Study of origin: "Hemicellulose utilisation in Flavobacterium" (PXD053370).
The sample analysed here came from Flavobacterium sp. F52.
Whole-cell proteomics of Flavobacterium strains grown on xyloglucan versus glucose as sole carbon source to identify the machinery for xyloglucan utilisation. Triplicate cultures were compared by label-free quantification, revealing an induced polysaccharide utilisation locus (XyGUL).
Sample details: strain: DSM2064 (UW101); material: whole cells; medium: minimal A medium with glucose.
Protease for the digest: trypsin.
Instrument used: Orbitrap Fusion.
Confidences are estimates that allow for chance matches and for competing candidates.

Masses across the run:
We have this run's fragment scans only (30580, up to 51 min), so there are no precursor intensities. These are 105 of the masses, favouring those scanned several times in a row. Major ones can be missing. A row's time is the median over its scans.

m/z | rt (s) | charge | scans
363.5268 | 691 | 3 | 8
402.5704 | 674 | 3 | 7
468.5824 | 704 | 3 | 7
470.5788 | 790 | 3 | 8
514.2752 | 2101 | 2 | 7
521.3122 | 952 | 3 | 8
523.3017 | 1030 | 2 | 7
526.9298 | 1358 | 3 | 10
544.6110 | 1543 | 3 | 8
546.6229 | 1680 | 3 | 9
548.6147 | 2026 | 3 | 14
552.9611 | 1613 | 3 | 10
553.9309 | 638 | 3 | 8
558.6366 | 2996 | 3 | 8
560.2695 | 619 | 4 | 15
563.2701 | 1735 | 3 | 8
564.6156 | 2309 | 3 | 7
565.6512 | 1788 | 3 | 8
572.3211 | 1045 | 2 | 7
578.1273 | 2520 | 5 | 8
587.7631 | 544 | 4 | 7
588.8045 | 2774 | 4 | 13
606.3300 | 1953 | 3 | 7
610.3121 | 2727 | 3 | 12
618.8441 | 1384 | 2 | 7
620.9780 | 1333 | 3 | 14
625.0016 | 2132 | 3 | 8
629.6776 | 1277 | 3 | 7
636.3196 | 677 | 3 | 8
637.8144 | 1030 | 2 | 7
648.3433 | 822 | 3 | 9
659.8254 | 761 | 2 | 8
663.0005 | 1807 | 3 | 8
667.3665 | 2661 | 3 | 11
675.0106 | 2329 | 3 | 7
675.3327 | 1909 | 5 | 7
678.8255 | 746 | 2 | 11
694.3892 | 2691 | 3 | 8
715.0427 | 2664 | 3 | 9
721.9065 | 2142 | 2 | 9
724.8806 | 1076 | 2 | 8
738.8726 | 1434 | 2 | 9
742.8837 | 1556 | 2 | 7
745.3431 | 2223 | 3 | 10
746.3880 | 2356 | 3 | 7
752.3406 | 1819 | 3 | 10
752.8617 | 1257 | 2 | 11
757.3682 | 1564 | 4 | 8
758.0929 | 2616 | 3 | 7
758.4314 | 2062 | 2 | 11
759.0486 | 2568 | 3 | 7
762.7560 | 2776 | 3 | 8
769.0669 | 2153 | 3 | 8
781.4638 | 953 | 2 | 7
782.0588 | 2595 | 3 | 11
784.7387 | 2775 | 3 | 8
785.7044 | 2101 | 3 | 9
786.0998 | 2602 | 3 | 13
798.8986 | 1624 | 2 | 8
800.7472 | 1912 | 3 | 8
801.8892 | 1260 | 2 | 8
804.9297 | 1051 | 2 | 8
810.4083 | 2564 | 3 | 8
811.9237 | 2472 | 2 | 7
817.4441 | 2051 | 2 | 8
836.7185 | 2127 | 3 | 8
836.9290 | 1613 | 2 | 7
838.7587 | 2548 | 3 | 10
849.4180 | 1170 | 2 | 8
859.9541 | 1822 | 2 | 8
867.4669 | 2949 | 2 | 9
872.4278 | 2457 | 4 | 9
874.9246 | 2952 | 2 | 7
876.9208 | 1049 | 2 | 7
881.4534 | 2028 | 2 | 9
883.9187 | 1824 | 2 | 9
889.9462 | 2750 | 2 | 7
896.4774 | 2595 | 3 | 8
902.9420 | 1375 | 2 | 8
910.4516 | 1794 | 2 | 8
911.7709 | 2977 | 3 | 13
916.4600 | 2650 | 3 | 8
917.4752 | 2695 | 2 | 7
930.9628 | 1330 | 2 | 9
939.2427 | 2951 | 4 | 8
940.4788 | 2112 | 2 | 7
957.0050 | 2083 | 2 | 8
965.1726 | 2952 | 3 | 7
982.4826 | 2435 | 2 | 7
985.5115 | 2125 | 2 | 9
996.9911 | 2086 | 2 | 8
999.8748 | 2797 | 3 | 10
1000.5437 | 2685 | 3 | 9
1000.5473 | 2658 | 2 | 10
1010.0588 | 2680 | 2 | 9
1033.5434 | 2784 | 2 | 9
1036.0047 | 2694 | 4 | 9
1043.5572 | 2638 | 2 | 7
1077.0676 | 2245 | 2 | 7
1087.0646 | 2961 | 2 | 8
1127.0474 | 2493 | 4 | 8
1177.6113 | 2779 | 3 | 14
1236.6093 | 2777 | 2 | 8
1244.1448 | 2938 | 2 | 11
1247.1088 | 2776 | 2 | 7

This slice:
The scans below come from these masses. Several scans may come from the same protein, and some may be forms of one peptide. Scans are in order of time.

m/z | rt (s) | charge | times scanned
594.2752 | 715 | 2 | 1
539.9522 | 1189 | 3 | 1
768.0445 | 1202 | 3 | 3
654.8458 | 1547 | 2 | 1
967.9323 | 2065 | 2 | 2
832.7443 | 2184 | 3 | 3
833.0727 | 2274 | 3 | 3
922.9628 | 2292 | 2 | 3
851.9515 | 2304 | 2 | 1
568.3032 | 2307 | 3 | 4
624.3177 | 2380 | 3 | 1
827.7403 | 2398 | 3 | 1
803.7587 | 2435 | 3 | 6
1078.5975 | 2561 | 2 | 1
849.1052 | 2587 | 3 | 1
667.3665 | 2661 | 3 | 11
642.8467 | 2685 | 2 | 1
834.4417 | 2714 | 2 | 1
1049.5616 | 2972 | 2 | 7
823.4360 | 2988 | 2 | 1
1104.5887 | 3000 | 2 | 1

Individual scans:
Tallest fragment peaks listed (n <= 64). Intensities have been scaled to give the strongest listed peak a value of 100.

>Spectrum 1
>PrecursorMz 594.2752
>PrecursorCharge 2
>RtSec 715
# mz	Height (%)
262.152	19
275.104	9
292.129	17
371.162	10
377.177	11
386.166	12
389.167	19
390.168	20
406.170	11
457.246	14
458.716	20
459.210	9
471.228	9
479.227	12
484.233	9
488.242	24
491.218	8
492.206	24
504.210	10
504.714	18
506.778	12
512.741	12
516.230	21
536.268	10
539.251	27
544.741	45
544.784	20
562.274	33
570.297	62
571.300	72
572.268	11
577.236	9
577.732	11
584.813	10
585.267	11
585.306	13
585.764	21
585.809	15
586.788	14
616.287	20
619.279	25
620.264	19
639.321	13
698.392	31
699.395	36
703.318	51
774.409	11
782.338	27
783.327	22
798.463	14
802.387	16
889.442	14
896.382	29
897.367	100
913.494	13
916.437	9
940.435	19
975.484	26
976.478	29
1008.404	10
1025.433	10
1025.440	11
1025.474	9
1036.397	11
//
Labelled peaks:
y2: 262.152
y3: 377.177
y4: 491.218
y8(2+): 512.741
p-H2O(2+): 585.267
p-NH3(2+): 585.764
y5: 619.279
y6: 782.338
y7: 896.382
Assignment: YKNYQNDSR
Chance of being right: 0.90

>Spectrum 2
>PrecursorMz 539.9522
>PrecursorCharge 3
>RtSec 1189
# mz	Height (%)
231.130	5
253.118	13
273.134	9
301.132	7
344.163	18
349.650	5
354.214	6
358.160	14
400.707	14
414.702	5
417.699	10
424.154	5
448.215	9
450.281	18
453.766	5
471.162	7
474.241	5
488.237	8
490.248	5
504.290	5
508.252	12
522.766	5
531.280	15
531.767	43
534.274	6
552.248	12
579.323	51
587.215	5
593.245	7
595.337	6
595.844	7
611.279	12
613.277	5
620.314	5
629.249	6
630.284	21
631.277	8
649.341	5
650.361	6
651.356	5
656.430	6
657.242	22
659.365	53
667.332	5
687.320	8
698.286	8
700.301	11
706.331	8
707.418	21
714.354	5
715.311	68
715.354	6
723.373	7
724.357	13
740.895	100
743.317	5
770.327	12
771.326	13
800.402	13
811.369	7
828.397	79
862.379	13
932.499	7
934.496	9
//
Labelled peaks:
a2: 273.134
b2: 301.132
y4: 448.215
b8(2+): 504.290
p-NH3(3+): 534.274
y10(2+): 595.337
y10(2+) M+1: 595.844
y5: 611.279
b11-NH3(2+): 649.341
y11-H2O(2+): 650.361
y11(2+): 659.365
b5-NH3: 667.332
y6: 724.357
y12(2+): 740.895
y8: 934.496
Assignment: HYQVRPIIYSGER
Chance of being right: 0.99

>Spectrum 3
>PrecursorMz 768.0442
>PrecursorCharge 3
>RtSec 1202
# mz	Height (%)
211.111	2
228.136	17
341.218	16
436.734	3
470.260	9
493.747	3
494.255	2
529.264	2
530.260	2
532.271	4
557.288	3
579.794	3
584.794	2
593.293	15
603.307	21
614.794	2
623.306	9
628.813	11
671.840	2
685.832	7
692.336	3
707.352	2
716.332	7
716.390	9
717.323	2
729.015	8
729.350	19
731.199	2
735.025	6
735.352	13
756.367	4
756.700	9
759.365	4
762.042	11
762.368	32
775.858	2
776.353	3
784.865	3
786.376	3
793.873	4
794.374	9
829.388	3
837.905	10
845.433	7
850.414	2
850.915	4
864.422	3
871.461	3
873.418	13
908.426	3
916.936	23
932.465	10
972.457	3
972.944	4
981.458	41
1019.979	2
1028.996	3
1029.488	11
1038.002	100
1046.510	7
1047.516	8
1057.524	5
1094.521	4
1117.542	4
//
Labelled peaks:
b2: 228.136
b3: 341.218
b4: 470.260
b9(2+): 493.747
b10(2+): 529.264
y5: 532.271
b5: 557.288
b11(2+): 593.293
y6: 603.307
y12-NH3(2+): 614.794
y12(2+): 623.306
b12(2+): 628.813
b13(2+): 685.832
y20(3+): 692.336
y14(2+): 716.332
y7: 716.390
b14(2+): 729.350
y21(3+): 735.025
y21(3+) M+1: 735.352
p-H2O(3+): 762.042
p-NH3(3+): 762.368
b15-H2O(2+): 784.865
b15(2+): 793.873
y16-NH3(2+): 829.388
y16(2+): 837.905
y8: 845.433
b16(2+): 850.414
b16(2+) M+1: 850.915
y17-H2O(2+): 864.422
b8: 871.461
y17(2+): 873.418
y18-NH3(2+): 908.426
y18(2+): 916.936
y9: 932.465
y19-H2O(2+): 972.457
y19-NH3(2+): 972.944
y19(2+): 981.458
y20-H2O(2+): 1028.996
y10-NH3: 1029.488
y20(2+): 1038.002
y10: 1046.510
y10 M+1: 1047.516
b10: 1057.524
y11: 1117.542
Assignment: VQLESASRN(deam)AQANSEIAENAAK
Chance of being right: 0.98

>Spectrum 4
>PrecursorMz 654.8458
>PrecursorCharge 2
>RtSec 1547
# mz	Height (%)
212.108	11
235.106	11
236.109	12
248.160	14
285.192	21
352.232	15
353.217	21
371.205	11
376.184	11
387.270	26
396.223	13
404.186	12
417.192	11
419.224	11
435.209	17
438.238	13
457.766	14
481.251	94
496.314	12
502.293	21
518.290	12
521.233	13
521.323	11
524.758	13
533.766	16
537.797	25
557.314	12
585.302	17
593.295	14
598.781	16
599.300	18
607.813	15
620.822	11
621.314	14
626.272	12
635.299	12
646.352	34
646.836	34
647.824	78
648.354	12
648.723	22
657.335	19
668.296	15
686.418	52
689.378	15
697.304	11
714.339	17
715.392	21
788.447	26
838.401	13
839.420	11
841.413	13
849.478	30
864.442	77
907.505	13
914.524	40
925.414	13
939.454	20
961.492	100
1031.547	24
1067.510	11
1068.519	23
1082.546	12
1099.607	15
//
Labelled peaks:
b3-H2O: 352.232
b3-NH3: 353.217
y5: 521.233
y6: 668.296
b7: 788.447
y8: 838.401
y9: 939.454
b10: 1031.547
y10: 1067.510
Assignment: KIQTGIFGADMK
Chance of being right: 0.90

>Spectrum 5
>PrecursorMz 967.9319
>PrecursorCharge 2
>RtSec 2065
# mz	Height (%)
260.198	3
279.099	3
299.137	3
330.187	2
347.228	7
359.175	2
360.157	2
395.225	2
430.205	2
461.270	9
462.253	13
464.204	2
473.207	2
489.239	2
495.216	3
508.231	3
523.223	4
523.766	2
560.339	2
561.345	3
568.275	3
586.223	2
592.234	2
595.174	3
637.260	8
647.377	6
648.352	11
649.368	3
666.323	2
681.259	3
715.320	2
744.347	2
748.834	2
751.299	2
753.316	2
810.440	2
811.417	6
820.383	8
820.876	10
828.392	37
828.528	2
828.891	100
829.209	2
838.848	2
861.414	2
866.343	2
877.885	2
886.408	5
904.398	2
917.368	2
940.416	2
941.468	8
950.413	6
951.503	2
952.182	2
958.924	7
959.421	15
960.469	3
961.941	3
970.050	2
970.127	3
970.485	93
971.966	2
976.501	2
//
Labelled peaks:
y2: 260.198
b2: 279.099
y3: 347.228
int. PFN: 359.175
int. DPF: 360.157
y4: 461.270
b4: 523.223
y5: 560.339
b5: 637.260
y6: 647.377
b6: 751.299
y7: 810.440
y14-NH3(2+): 820.383
y14(2+): 828.891
b7: 866.343
y15-NH3(2+): 877.885
y15(2+): 886.408
y8: 941.468
p-H2O(2+): 958.924
p-NH3(2+): 959.421
Assignment: YDPFNNN(deam)QMYSVNSIK
Chance of being right: 0.65
Other possibilities: YDPFNN(deam)NQMYSVNSIK [0.20]; YDPFN(deam)NNQMYSVNSIK [0.05]

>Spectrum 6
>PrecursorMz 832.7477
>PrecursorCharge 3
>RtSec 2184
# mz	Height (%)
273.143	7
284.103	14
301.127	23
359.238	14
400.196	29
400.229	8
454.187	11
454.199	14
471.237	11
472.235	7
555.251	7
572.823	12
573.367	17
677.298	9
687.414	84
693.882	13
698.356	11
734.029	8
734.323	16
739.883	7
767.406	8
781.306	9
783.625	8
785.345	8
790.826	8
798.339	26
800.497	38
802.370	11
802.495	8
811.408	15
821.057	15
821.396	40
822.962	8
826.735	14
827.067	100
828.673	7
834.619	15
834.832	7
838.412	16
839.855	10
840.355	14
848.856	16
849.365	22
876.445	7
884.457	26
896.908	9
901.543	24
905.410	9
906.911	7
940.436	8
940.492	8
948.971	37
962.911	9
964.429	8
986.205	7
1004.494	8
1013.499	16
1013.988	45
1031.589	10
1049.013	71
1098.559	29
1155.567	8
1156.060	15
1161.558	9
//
Labelled peaks:
b2-NH3: 284.103
b2: 301.127
y3: 359.238
b3: 400.196
b4: 471.237
y10(2+): 572.823
y5: 573.367
y6: 687.414
y12(2+): 693.882
y13(2+): 767.406
b13(2+): 798.339
y7: 800.497
p-CH4SO(3+): 811.408
p-H2O(3+): 826.735
p-NH3(3+): 827.067
b14-H2O(2+): 839.855
b14-NH3(2+): 840.355
b14(2+): 848.856
b14(2+) M+1: 849.365
y15(2+): 884.457
b15-NH3(2+): 896.908
y8: 901.543
b15(2+): 905.410
y16(2+): 948.971
y17-H2O(2+): 1004.494
y17(2+): 1013.499
y18(2+): 1049.013
y19(2+): 1098.559
y20(2+): 1155.567
y20(2+) M+1: 1156.060
b20(2+): 1161.558
Assignment: WNVAEESFM(ox)KNNETINTLALR
Chance of being right: 0.90

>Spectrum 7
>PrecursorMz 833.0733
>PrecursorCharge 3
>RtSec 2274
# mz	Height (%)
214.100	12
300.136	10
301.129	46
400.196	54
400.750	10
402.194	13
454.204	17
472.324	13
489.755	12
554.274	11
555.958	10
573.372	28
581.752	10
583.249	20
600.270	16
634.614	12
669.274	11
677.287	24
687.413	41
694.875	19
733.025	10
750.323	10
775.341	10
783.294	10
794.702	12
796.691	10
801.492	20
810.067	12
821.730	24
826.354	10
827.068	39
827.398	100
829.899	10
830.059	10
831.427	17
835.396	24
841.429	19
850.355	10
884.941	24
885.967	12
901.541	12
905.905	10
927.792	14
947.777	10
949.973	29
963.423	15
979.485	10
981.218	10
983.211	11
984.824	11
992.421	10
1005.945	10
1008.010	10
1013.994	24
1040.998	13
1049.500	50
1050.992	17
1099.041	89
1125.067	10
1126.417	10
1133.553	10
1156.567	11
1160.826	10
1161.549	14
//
Relative to scan 6, this peptide measures about 0.98 Da heavier. Recurring here: scan 6's b2, b3, y5, y6 and y8. Shifted by that mass, divided by the ion's charge: scan 6's b15(2+) to 905.905, y15(2+) to 884.941, y17(2+) to 1013.994, y18(2+) to 1049.500, y19(2+) to 1099.041.
Labelled peaks:
b2: 301.129
b3: 400.196
y7(2+): 400.750
b4-NH3: 454.204
y4: 472.324
y5: 573.372
b5-NH3: 583.249
b5: 600.270
b11(2+): 677.287
y6: 687.413
y19(3+): 733.025
p-H2O(3+): 827.068
p-NH3(3+): 827.398
y14(2+): 841.429
y15(2+): 884.941
y8: 901.541
b15(2+): 905.905
b8: 963.423
y17(2+): 1013.994
y18-NH3(2+): 1040.998
y18(2+): 1049.500
y19(2+): 1099.041
Assignment: WNVAEESFM(ox)KN(deam)NETINTLALR
Chance of being right: 0.70
Other possibilities: WNVAEESFM(ox)KNN(deam)ETINTLALR [0.25]

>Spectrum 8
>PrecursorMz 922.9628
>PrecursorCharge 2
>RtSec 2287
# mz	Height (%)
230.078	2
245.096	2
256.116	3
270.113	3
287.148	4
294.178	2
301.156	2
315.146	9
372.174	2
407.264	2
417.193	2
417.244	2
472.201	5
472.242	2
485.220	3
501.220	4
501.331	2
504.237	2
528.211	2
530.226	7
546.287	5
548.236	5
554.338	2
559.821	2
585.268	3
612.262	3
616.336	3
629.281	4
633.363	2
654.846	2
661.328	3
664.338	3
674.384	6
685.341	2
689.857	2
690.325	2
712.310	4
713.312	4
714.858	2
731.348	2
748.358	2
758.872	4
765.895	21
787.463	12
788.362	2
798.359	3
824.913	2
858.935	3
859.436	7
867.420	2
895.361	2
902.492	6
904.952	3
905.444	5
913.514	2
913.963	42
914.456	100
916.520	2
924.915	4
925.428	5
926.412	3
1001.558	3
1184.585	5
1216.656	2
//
Labelled peaks:
a2: 287.148
b2: 315.146
int. ELE: 372.174
y3: 417.244
b3: 501.220
y4: 546.287
b4: 629.281
y11-NH3(2+): 664.338
y5: 674.384
y12(2+): 765.895
y6: 787.463
y13(2+): 858.935
y7: 902.492
p-H2O(2+): 913.963
p-NH3(2+): 914.456
b7-H2O: 925.428
b7-NH3: 926.412
y8: 1001.558
y10: 1216.656
Assignment: QWWQTNVDIKELER
Chance of being right: 0.99

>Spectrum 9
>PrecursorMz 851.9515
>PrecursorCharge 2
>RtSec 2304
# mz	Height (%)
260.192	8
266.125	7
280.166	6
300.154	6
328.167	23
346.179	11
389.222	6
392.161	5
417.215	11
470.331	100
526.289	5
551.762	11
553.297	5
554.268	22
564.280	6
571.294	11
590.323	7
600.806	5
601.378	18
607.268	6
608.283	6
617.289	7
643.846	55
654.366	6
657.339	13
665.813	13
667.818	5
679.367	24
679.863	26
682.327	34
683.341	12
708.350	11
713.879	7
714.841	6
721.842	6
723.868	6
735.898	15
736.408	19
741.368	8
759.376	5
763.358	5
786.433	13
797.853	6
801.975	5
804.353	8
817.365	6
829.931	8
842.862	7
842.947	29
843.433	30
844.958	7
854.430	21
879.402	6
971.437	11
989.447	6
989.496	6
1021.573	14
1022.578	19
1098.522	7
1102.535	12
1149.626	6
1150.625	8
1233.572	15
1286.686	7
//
Labelled peaks:
y2: 260.192
int. HQ: 266.125
b3-H2O: 328.167
b3: 346.179
a4: 389.222
b4: 417.215
y4: 470.331
b10(2+): 551.762
b5: 554.268
y5: 601.378
b11-H2O(2+): 608.283
b11(2+): 617.289
y11(2+): 643.846
b12(2+): 665.813
y12(2+): 679.367
y12(2+) M+1: 679.863
b6: 682.327
y13(2+): 735.898
y14(2+): 786.433
p-H2O(2+): 842.947
p-NH3(2+): 843.433
b9-H2O: 971.437
b9: 989.447
y9: 1021.573
b10: 1102.535
y10: 1149.626
y10 M+1: 1150.625
b11: 1233.572
y11: 1286.686
Assignment: MTLAHQGSYLMPLLK
Chance of being right: 0.99

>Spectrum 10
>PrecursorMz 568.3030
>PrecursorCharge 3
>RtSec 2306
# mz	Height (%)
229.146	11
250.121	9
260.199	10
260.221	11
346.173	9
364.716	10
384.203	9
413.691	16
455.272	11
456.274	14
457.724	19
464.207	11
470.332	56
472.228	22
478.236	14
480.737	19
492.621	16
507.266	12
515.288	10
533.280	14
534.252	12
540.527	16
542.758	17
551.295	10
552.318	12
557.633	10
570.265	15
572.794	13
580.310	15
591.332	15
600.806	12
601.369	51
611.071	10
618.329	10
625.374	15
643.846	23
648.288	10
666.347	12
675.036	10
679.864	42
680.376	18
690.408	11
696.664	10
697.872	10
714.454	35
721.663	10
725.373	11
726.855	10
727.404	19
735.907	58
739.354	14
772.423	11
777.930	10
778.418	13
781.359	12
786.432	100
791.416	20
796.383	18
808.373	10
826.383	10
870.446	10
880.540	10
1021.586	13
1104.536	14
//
Same neutral mass as scan 9, at another charge and at about the same time. Recurring here: scan 9's b3, y2, y4, y5, y9, y11(2+), y13(2+) and y14(2+).
Labelled peaks:
y2: 260.199
b3: 346.173
b8(2+): 413.691
y4: 470.332
b10-H2O(2+): 542.758
y5: 601.369
y11(2+): 643.846
y6: 714.454
y13-NH3(2+): 727.404
y13(2+): 735.907
b7: 739.354
y14-NH3(2+): 777.930
y14(2+): 786.432
b8-H2O: 808.373
b8: 826.383
y9: 1021.586
Assignment: MTLAHQGSYLMPLLK
Chance of being right: 0.99

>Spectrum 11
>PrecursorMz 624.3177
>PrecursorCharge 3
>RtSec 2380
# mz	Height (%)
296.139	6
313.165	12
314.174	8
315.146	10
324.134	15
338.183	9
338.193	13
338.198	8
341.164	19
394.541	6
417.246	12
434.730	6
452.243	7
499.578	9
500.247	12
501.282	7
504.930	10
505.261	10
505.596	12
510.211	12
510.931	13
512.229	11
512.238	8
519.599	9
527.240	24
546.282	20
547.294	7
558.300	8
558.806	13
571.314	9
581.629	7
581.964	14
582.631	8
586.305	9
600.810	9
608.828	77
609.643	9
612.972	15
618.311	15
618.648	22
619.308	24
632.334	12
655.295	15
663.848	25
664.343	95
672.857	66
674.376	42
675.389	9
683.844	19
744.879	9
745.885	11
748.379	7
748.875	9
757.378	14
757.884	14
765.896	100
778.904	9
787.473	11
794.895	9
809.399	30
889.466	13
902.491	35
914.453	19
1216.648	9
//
Relative to scan 8, this peptide measures about 26.02 Da heavier. The peaks in common include that scan's y3, y4, y5, y6, y7, y10 and y12(2+). Moved by the same mass: that scan's b2 to 341.164, b3 to 527.240, b4 to 655.295.
Labelled peaks:
a2: 313.165
int. WQ: 315.146
b2-NH3: 324.134
b2: 341.164
y3: 417.246
y8(2+): 501.282
b3-NH3: 510.211
y12(3+): 510.931
b3: 527.240
y4: 546.282
y9(2+): 558.300
y10(2+): 608.828
p-H2O(3+): 618.311
p-NH3(3+): 618.648
b4: 655.295
y11-H2O(2+): 663.848
y11-NH3(2+): 664.343
y11(2+): 672.857
y5: 674.376
y12-NH3(2+): 757.378
y12-NH3(2+) M+1: 757.884
y12(2+): 765.896
y6: 787.473
y7: 902.491
y10: 1216.648
Assignment: (+26)-QWWQTNVDIKELER
Chance of being right: 0.80

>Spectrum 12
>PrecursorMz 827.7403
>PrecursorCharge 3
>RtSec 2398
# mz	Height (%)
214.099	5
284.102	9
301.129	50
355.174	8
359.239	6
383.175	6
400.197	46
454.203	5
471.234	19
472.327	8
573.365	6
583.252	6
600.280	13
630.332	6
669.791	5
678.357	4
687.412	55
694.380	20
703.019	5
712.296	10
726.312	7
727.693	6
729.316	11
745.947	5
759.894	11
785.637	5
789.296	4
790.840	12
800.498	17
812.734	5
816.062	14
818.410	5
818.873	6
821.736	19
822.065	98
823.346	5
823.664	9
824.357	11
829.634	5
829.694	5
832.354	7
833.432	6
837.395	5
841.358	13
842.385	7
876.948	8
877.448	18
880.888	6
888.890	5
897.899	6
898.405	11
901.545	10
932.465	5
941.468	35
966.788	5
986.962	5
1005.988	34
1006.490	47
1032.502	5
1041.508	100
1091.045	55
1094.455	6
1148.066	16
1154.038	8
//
Compared with scan 6, the neutral mass is about 15.02 Da lighter. Shared peaks include scan 6's b2, b3, b4, y3, y5, y6, y7 and y8. Shifted by that mass, divided by the ion's charge: scan 6's b13(2+) to 790.840, b14(2+) to 841.358, b15(2+) to 897.899, b20(2+) to 1154.038, y13(2+) to 759.894.
Labelled peaks:
b2-NH3: 284.102
b2: 301.129
y3: 359.239
b3-NH3: 383.175
b3: 400.197
b4-NH3: 454.203
b4: 471.234
y4: 472.327
y5: 573.365
b5-NH3: 583.252
b5: 600.280
y11(2+): 630.332
y6: 687.412
y12(2+): 694.380
b6-NH3: 712.296
b12(2+): 726.312
y19(3+): 727.693
b6: 729.316
y13(2+): 759.894
b13(2+): 790.840
y7: 800.498
p-H2O(3+): 821.736
p-NH3(3+): 822.065
b14-H2O(2+): 832.354
y14(2+): 833.432
b14(2+): 841.358
y15(2+): 876.948
b15-H2O(2+): 888.890
b15(2+): 897.899
b15(2+) M+1: 898.405
y8: 901.545
y16-H2O(2+): 932.465
y16(2+): 941.468
y17(2+): 1005.988
y17(2+) M+1: 1006.490
y18-H2O(2+): 1032.502
y18(2+): 1041.508
y19(2+): 1091.045
b9: 1094.455
y20(2+): 1148.066
b20(2+): 1154.038
Assignment: WNVAEESFMKN(deam)NETINTLALR
Chance of being right: 0.65
Other possibilities: WNVAEESFMKNN(deam)ETINTLALR [0.35]

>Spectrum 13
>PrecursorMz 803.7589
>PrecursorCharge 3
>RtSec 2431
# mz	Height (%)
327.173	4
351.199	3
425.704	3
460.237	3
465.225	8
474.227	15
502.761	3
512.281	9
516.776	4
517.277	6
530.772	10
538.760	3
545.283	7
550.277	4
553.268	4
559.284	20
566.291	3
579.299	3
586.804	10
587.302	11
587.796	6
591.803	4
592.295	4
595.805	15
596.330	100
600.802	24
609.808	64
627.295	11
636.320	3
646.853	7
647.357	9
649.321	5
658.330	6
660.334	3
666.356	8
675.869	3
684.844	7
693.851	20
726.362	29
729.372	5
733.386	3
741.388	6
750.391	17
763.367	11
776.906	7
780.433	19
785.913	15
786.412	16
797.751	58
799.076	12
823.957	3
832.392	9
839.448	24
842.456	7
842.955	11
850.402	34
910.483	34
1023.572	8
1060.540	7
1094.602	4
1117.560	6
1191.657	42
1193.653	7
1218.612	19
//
Labelled peaks:
b8(2+): 425.704
b9-H2O(2+): 465.225
b9(2+): 474.227
b10(2+): 530.772
b11-H2O(2+): 550.277
b11(2+): 559.284
y11(2+): 596.330
b12-H2O(2+): 600.802
b12(2+): 609.808
y5: 627.295
y12(2+): 646.853
y12(2+) M+1: 647.357
b13-H2O(2+): 649.321
b13(2+): 658.330
y13-H2O(2+): 666.356
b14-H2O(2+): 684.844
b14(2+): 693.851
y6: 726.362
b15-H2O(2+): 741.388
b15(2+): 750.391
b7: 763.367
b16-H2O(2+): 776.906
y15(2+): 780.433
b16(2+): 785.913
b16(2+) M+1: 786.412
p-H2O(3+): 797.751
y16(2+): 823.957
b8-H2O: 832.392
y7: 839.448
b17(2+): 842.456
b17(2+) M+1: 842.955
b8: 850.402
y8: 910.483
y9: 1023.572
b10: 1060.540
y10: 1094.602
b11: 1117.560
y11: 1191.657
b12: 1218.612
Assignment: LRGGYSESPLGTPALALVDTYTK
Chance of being right: 0.99

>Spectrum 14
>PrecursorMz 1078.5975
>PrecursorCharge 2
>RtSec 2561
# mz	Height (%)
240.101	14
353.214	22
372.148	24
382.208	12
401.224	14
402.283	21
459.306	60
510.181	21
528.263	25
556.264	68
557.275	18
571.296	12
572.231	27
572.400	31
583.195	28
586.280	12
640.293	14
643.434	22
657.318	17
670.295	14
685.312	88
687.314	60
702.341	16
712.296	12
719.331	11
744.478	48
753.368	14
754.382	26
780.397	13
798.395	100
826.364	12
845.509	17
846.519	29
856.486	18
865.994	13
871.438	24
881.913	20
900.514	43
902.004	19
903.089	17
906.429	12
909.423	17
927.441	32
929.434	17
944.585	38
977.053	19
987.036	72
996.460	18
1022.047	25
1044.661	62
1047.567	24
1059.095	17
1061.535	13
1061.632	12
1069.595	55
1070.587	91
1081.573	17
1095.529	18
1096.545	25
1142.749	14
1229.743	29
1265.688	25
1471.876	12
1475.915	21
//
Labelled peaks:
int. GDAQ: 372.148
y3: 402.283
y4: 459.306
b6: 556.264
y6: 643.434
a7: 657.318
b7: 685.312
y7: 744.478
b8-H2O: 780.397
b8: 798.395
y8: 845.509
y16-NH3(2+): 856.486
y17(2+): 900.514
b9-H2O: 909.423
b9: 927.441
y9: 944.585
b10-H2O: 996.460
y20(2+): 1022.047
p-H2O(2+): 1069.595
b11-H2O: 1095.529
y12: 1229.743
y14: 1471.876
Assignment: LAGDAQELESVVVTTALGVKR
Chance of being right: 0.99

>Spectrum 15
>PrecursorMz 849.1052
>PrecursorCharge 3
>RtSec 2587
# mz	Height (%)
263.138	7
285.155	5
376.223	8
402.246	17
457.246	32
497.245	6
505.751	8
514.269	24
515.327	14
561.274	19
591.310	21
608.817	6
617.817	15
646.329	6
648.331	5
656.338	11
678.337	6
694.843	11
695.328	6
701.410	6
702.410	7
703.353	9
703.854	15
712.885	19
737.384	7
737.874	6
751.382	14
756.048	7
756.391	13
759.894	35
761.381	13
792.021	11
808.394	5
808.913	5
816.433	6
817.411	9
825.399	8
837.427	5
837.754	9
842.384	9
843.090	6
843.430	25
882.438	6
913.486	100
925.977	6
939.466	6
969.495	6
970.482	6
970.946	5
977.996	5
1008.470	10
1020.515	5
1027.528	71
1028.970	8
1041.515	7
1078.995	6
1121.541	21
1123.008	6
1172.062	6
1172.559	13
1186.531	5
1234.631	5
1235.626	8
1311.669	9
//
Labelled peaks:
b2: 263.138
int. IGN: 285.155
b3: 376.223
y4: 402.246
y8(2+): 457.246
y9-NH3(2+): 505.751
y9(2+): 514.269
y5: 515.327
b5: 591.310
y12(2+): 656.338
b6: 678.337
y6: 701.410
y13(2+): 712.885
b7-H2O: 761.381
y7: 816.433
p-H2O(3+): 843.090
p-NH3(3+): 843.430
y8: 913.486
y17-NH3(2+): 925.977
y18-NH3(2+): 969.495
y18(2+): 977.996
b9: 1008.470
y9: 1027.528
b10: 1121.541
b11: 1234.631
y12: 1311.669
Assignment: YVINTSTN(deam)NIIGNINPDWIGGIR
Chance of being right: 0.50
Other possibilities: YVINTSTNN(deam)IIGNINPDWIGGIR [0.45]

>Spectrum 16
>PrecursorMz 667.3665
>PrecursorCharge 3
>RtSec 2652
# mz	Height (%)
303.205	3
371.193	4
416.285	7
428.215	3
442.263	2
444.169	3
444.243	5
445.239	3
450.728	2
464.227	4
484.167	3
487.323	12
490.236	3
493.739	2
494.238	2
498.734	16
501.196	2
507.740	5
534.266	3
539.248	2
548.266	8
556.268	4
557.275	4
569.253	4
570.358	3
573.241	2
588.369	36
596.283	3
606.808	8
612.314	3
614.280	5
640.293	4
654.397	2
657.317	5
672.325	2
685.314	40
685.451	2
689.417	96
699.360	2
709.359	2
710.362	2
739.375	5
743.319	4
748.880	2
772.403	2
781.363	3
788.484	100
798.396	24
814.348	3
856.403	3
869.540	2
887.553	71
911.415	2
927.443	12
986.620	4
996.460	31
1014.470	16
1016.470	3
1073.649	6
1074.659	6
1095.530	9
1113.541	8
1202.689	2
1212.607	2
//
Against scan 14, the neutral mass is about 156.10 Da lighter. The peaks in common include scan 14's b6, b7, b8 and b9. Shifted by that mass: that scan's y4 to 303.205 (y3 here), y6 to 487.323 (y5 here), y7 to 588.369 (y6 here), y8 to 689.417 (y7 here), y9 to 788.484 (y8 here).
Labelled peaks:
y3: 303.205
int. QEL: 371.193
y4: 416.285
b5: 428.215
int. DAQE: 444.169
y5: 487.323
b6-NH3: 539.248
b6: 556.268
y6-H2O: 570.358
y6: 588.369
a7: 657.317
b7: 685.314
y7: 689.417
b8-NH3: 781.363
y8: 788.484
b8: 798.396
y9-H2O: 869.540
y9: 887.553
b9: 927.443
y10: 986.620
b10-H2O: 996.460
b10: 1014.470
y11: 1073.649
y11 M+1: 1074.659
b11-H2O: 1095.530
b11: 1113.541
y12: 1202.689
b12: 1212.607
Assignment: LAGDAQELESVVVTTALGVK
Chance of being right: 0.99

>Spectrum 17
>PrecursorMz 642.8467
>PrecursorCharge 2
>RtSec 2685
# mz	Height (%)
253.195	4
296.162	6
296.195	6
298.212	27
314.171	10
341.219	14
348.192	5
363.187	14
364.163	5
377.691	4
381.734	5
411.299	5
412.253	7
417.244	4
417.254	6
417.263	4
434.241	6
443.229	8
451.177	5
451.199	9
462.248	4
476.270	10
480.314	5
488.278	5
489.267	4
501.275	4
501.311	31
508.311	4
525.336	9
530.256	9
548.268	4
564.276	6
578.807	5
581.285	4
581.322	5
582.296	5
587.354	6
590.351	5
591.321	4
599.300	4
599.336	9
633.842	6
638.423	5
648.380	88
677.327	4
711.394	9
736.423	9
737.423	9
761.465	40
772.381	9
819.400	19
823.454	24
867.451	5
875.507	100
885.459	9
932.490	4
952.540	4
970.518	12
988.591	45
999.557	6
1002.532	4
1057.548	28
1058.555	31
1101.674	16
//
Labelled peaks:
y3: 363.187
y4: 476.270
p-H2O(2+): 633.842
y6: 736.423
y7: 823.454
y8: 970.518
y9: 1057.548
y9 M+1: 1058.555
Assignment: NLSFSFLIDTK
Chance of being right: 0.90
Probably mixed in: AILINIFGGIVR, 2+, precursor 643.40. Ions: b3 298.212, y5 501.311, b5 525.336, b6 638.423, y6 648.380, y7 761.465, y8 875.507, y9 988.591, y10 1101.674

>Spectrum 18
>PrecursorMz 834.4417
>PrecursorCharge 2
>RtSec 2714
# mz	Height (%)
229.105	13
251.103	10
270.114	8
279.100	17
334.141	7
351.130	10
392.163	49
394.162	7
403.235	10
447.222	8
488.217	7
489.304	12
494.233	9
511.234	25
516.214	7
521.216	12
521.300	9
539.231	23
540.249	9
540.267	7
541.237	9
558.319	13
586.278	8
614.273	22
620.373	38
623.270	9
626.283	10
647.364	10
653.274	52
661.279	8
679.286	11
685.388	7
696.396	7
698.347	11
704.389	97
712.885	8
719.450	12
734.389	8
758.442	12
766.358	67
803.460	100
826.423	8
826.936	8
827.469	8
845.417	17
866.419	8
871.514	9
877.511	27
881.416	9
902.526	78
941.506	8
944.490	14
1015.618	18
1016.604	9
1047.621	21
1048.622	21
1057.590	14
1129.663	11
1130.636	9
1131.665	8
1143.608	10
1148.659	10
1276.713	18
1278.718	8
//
Labelled peaks:
y6: 698.347
y7: 845.417
y8: 944.490
y9: 1057.590
Assignment: ASPNQILVFSYIGMK
Chance of being right: 0.90
Probably mixed in: DYIETGLSAVVFGLGK, 2+, precursor 834.94. Ions: b2 279.100, y6 620.373, y7 719.450, y9 877.511, y11 1047.621

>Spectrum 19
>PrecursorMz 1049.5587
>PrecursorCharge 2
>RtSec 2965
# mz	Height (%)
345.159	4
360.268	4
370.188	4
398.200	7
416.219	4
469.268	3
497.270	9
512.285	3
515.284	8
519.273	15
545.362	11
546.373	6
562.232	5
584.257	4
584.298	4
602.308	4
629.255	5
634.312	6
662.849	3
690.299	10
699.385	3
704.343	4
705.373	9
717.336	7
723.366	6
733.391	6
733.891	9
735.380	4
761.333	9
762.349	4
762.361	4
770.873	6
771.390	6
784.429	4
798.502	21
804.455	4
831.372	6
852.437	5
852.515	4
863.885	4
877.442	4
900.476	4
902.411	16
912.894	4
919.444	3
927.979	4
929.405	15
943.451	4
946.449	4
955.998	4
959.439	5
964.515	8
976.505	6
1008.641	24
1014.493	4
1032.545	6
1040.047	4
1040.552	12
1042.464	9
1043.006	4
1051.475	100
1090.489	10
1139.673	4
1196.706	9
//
Labelled peaks:
b5-H2O: 398.200
b5: 416.219
b6-H2O: 497.270
b6: 515.284
y5: 545.362
b7-H2O: 584.298
b7: 602.308
b8: 717.336
y8: 798.502
b9: 831.372
b10: 902.411
y20-NH3(2+): 955.998
b11: 959.439
y20(2+): 964.515
y10: 1008.641
p-H2O(2+): 1040.552
b12: 1090.489
y11: 1139.673
y12: 1196.706
Assignment: AVSGTVSDNAGMPLPGVSVLVK
Chance of being right: 0.99

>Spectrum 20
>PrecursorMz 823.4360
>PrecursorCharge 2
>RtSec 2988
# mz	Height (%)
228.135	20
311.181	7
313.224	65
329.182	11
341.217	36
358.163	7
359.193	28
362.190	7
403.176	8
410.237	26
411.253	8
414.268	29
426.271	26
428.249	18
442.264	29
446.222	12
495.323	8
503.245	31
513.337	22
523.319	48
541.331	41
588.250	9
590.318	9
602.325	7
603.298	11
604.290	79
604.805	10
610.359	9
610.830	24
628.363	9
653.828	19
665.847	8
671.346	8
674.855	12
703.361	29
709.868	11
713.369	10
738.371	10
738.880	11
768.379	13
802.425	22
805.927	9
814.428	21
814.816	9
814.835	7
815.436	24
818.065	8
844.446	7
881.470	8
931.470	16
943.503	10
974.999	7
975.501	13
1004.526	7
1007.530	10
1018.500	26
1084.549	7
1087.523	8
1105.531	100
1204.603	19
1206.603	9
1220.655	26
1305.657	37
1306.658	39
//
Labelled peaks:
b3: 228.135
a4: 313.224
b4: 341.217
y3: 359.193
a5: 414.268
b5: 442.264
y4: 446.222
y5: 503.245
a6: 513.337
b6-H2O: 523.319
b6: 541.331
y6: 604.290
b7-H2O: 610.359
b7: 628.363
y7: 703.361
y14(2+): 709.868
y8: 802.425
p-H2O(2+): 814.428
b9: 844.446
y9: 931.470
b10: 943.503
y10: 1018.500
y11-H2O: 1087.523
y11: 1105.531
y12: 1204.603
y13: 1305.657
y13 M+1: 1306.658
Assignment: GLGITVSSEVVTGSPDK
Chance of being right: 0.99

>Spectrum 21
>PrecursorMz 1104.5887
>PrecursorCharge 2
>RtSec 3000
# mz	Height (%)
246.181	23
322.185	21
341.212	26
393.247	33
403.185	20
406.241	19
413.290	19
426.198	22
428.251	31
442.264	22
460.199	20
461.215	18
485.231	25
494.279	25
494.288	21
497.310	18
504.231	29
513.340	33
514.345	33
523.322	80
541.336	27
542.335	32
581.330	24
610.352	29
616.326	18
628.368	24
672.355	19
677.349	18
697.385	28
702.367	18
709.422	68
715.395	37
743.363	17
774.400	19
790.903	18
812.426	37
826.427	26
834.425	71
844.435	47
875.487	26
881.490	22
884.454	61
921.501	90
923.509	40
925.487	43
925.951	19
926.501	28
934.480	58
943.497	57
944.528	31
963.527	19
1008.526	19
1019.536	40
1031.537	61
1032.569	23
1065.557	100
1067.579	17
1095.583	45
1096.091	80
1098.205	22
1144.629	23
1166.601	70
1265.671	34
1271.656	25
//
Compared with scan 20, the neutral mass is about 562.31 Da heavier. The peaks in common include scan 20's b4, b5, b6, b7, b9 and b10. Shifted by that mass: that scan's y3 to 921.501 (y8 here), y4 to 1008.526 (y9 here), y5 to 1065.557 (y10 here), y6 to 1166.601 (y11 here), y7 to 1265.671 (y12 here).
Labelled peaks:
y2: 246.181
b4: 341.212
y3: 393.247
b5: 442.264
y4: 494.288
a6: 513.340
b6-H2O: 523.322
b6: 541.336
y5: 581.330
b7-H2O: 610.352
b7: 628.368
b8-H2O: 697.385
y6: 709.422
b8: 715.395
y15(2+): 790.903
b9-H2O: 826.427
y16(2+): 834.425
b9: 844.435
y8: 921.501
b10-H2O: 925.487
y18(2+): 934.480
b10: 943.497
y9: 1008.526
y20(2+): 1019.536
b21(2+): 1031.537
y10: 1065.557
y21-NH3(2+): 1067.579
p-H2O(2+): 1095.583
p-NH3(2+): 1096.091
y11: 1166.601
y12: 1265.671
Assignment: GLGITVSSEVVTGSPDKSTFVK
Chance of being right: 0.99

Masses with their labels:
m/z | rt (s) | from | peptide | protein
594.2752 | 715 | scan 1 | YKNYQNDSR | TonB-linked outer membrane protein, SusC/RagA family (A0ABY0M307)
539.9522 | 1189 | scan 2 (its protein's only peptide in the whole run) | HYQVRPIIYSGER | Glycoside hydrolase (A0A444VVS3) (rests on one peptide)
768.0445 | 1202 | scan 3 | VQLESASRN(deam)AQANSEIAENAAK | -
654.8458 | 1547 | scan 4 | KIQTGIFGADMK | -
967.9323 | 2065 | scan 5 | YDPFNNN(deam)QMYSVNSIK (site uncertain) | TonB-linked outer membrane protein, SusC/RagA family (A0ABY0M307)
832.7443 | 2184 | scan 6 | WNVAEESFM(ox)KNNETINTLALR | -
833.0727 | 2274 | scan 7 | WNVAEESFM(ox)KN(deam)NETINTLALR (site uncertain) | -
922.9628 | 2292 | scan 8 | QWWQTNVDIKELER | TonB-linked outer membrane protein, SusC/RagA family (A0ABY0M307)
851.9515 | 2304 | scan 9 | MTLAHQGSYLMPLLK | -
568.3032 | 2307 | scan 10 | MTLAHQGSYLMPLLK | -
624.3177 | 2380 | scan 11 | (+26)-QWWQTNVDIKELER (uncertain) | TonB-linked outer membrane protein, SusC/RagA family (A0ABY0M307), if the peptide is right
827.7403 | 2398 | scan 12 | WNVAEESFMKN(deam)NETINTLALR (site uncertain) | -
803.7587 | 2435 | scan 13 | LRGGYSESPLGTPALALVDTYTK | TonB-linked outer membrane protein, SusC/RagA family (A0ABY0M307)
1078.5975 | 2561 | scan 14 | LAGDAQELESVVVTTALGVKR | TonB-linked outer membrane protein, SusC/RagA family (A0ABY0M307)
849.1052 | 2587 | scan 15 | YVINTSTN(deam)NIIGNINPDWIGGIR (site uncertain) | TonB-linked outer membrane protein, SusC/RagA family (A0ABY0M307)
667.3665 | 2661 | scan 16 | LAGDAQELESVVVTTALGVK | TonB-linked outer membrane protein, SusC/RagA family (A0ABY0M307)
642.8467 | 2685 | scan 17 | NLSFSFLIDTK | TonB-linked outer membrane protein, SusC/RagA family (A0ABY0M307)
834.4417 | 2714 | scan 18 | ASPNQILVFSYIGMK | a variant or close relative of TonB-linked outer membrane protein, SusC/RagA family (A0ABY0M307)
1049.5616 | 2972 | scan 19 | AVSGTVSDNAGMPLPGVSVLVK | TonB-linked outer membrane protein, SusC/RagA family (A0ABY0M307)
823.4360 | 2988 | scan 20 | GLGITVSSEVVTGSPDK | TonB-linked outer membrane protein, SusC/RagA family (A0ABY0M307)
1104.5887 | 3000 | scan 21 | GLGITVSSEVVTGSPDKSTFVK | TonB-linked outer membrane protein, SusC/RagA family (A0ABY0M307)

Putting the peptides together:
- Scans 1, 5, 8, 13, 14, 15, 16, 17, 18, 19, 20 and 21: 12 peptides of TonB-linked outer membrane protein, SusC/RagA family (SAMN02927916_3564, A0ABY0M307, Flavobacterium anhuiense) or of its close relatives. Scan 11 may belong here too.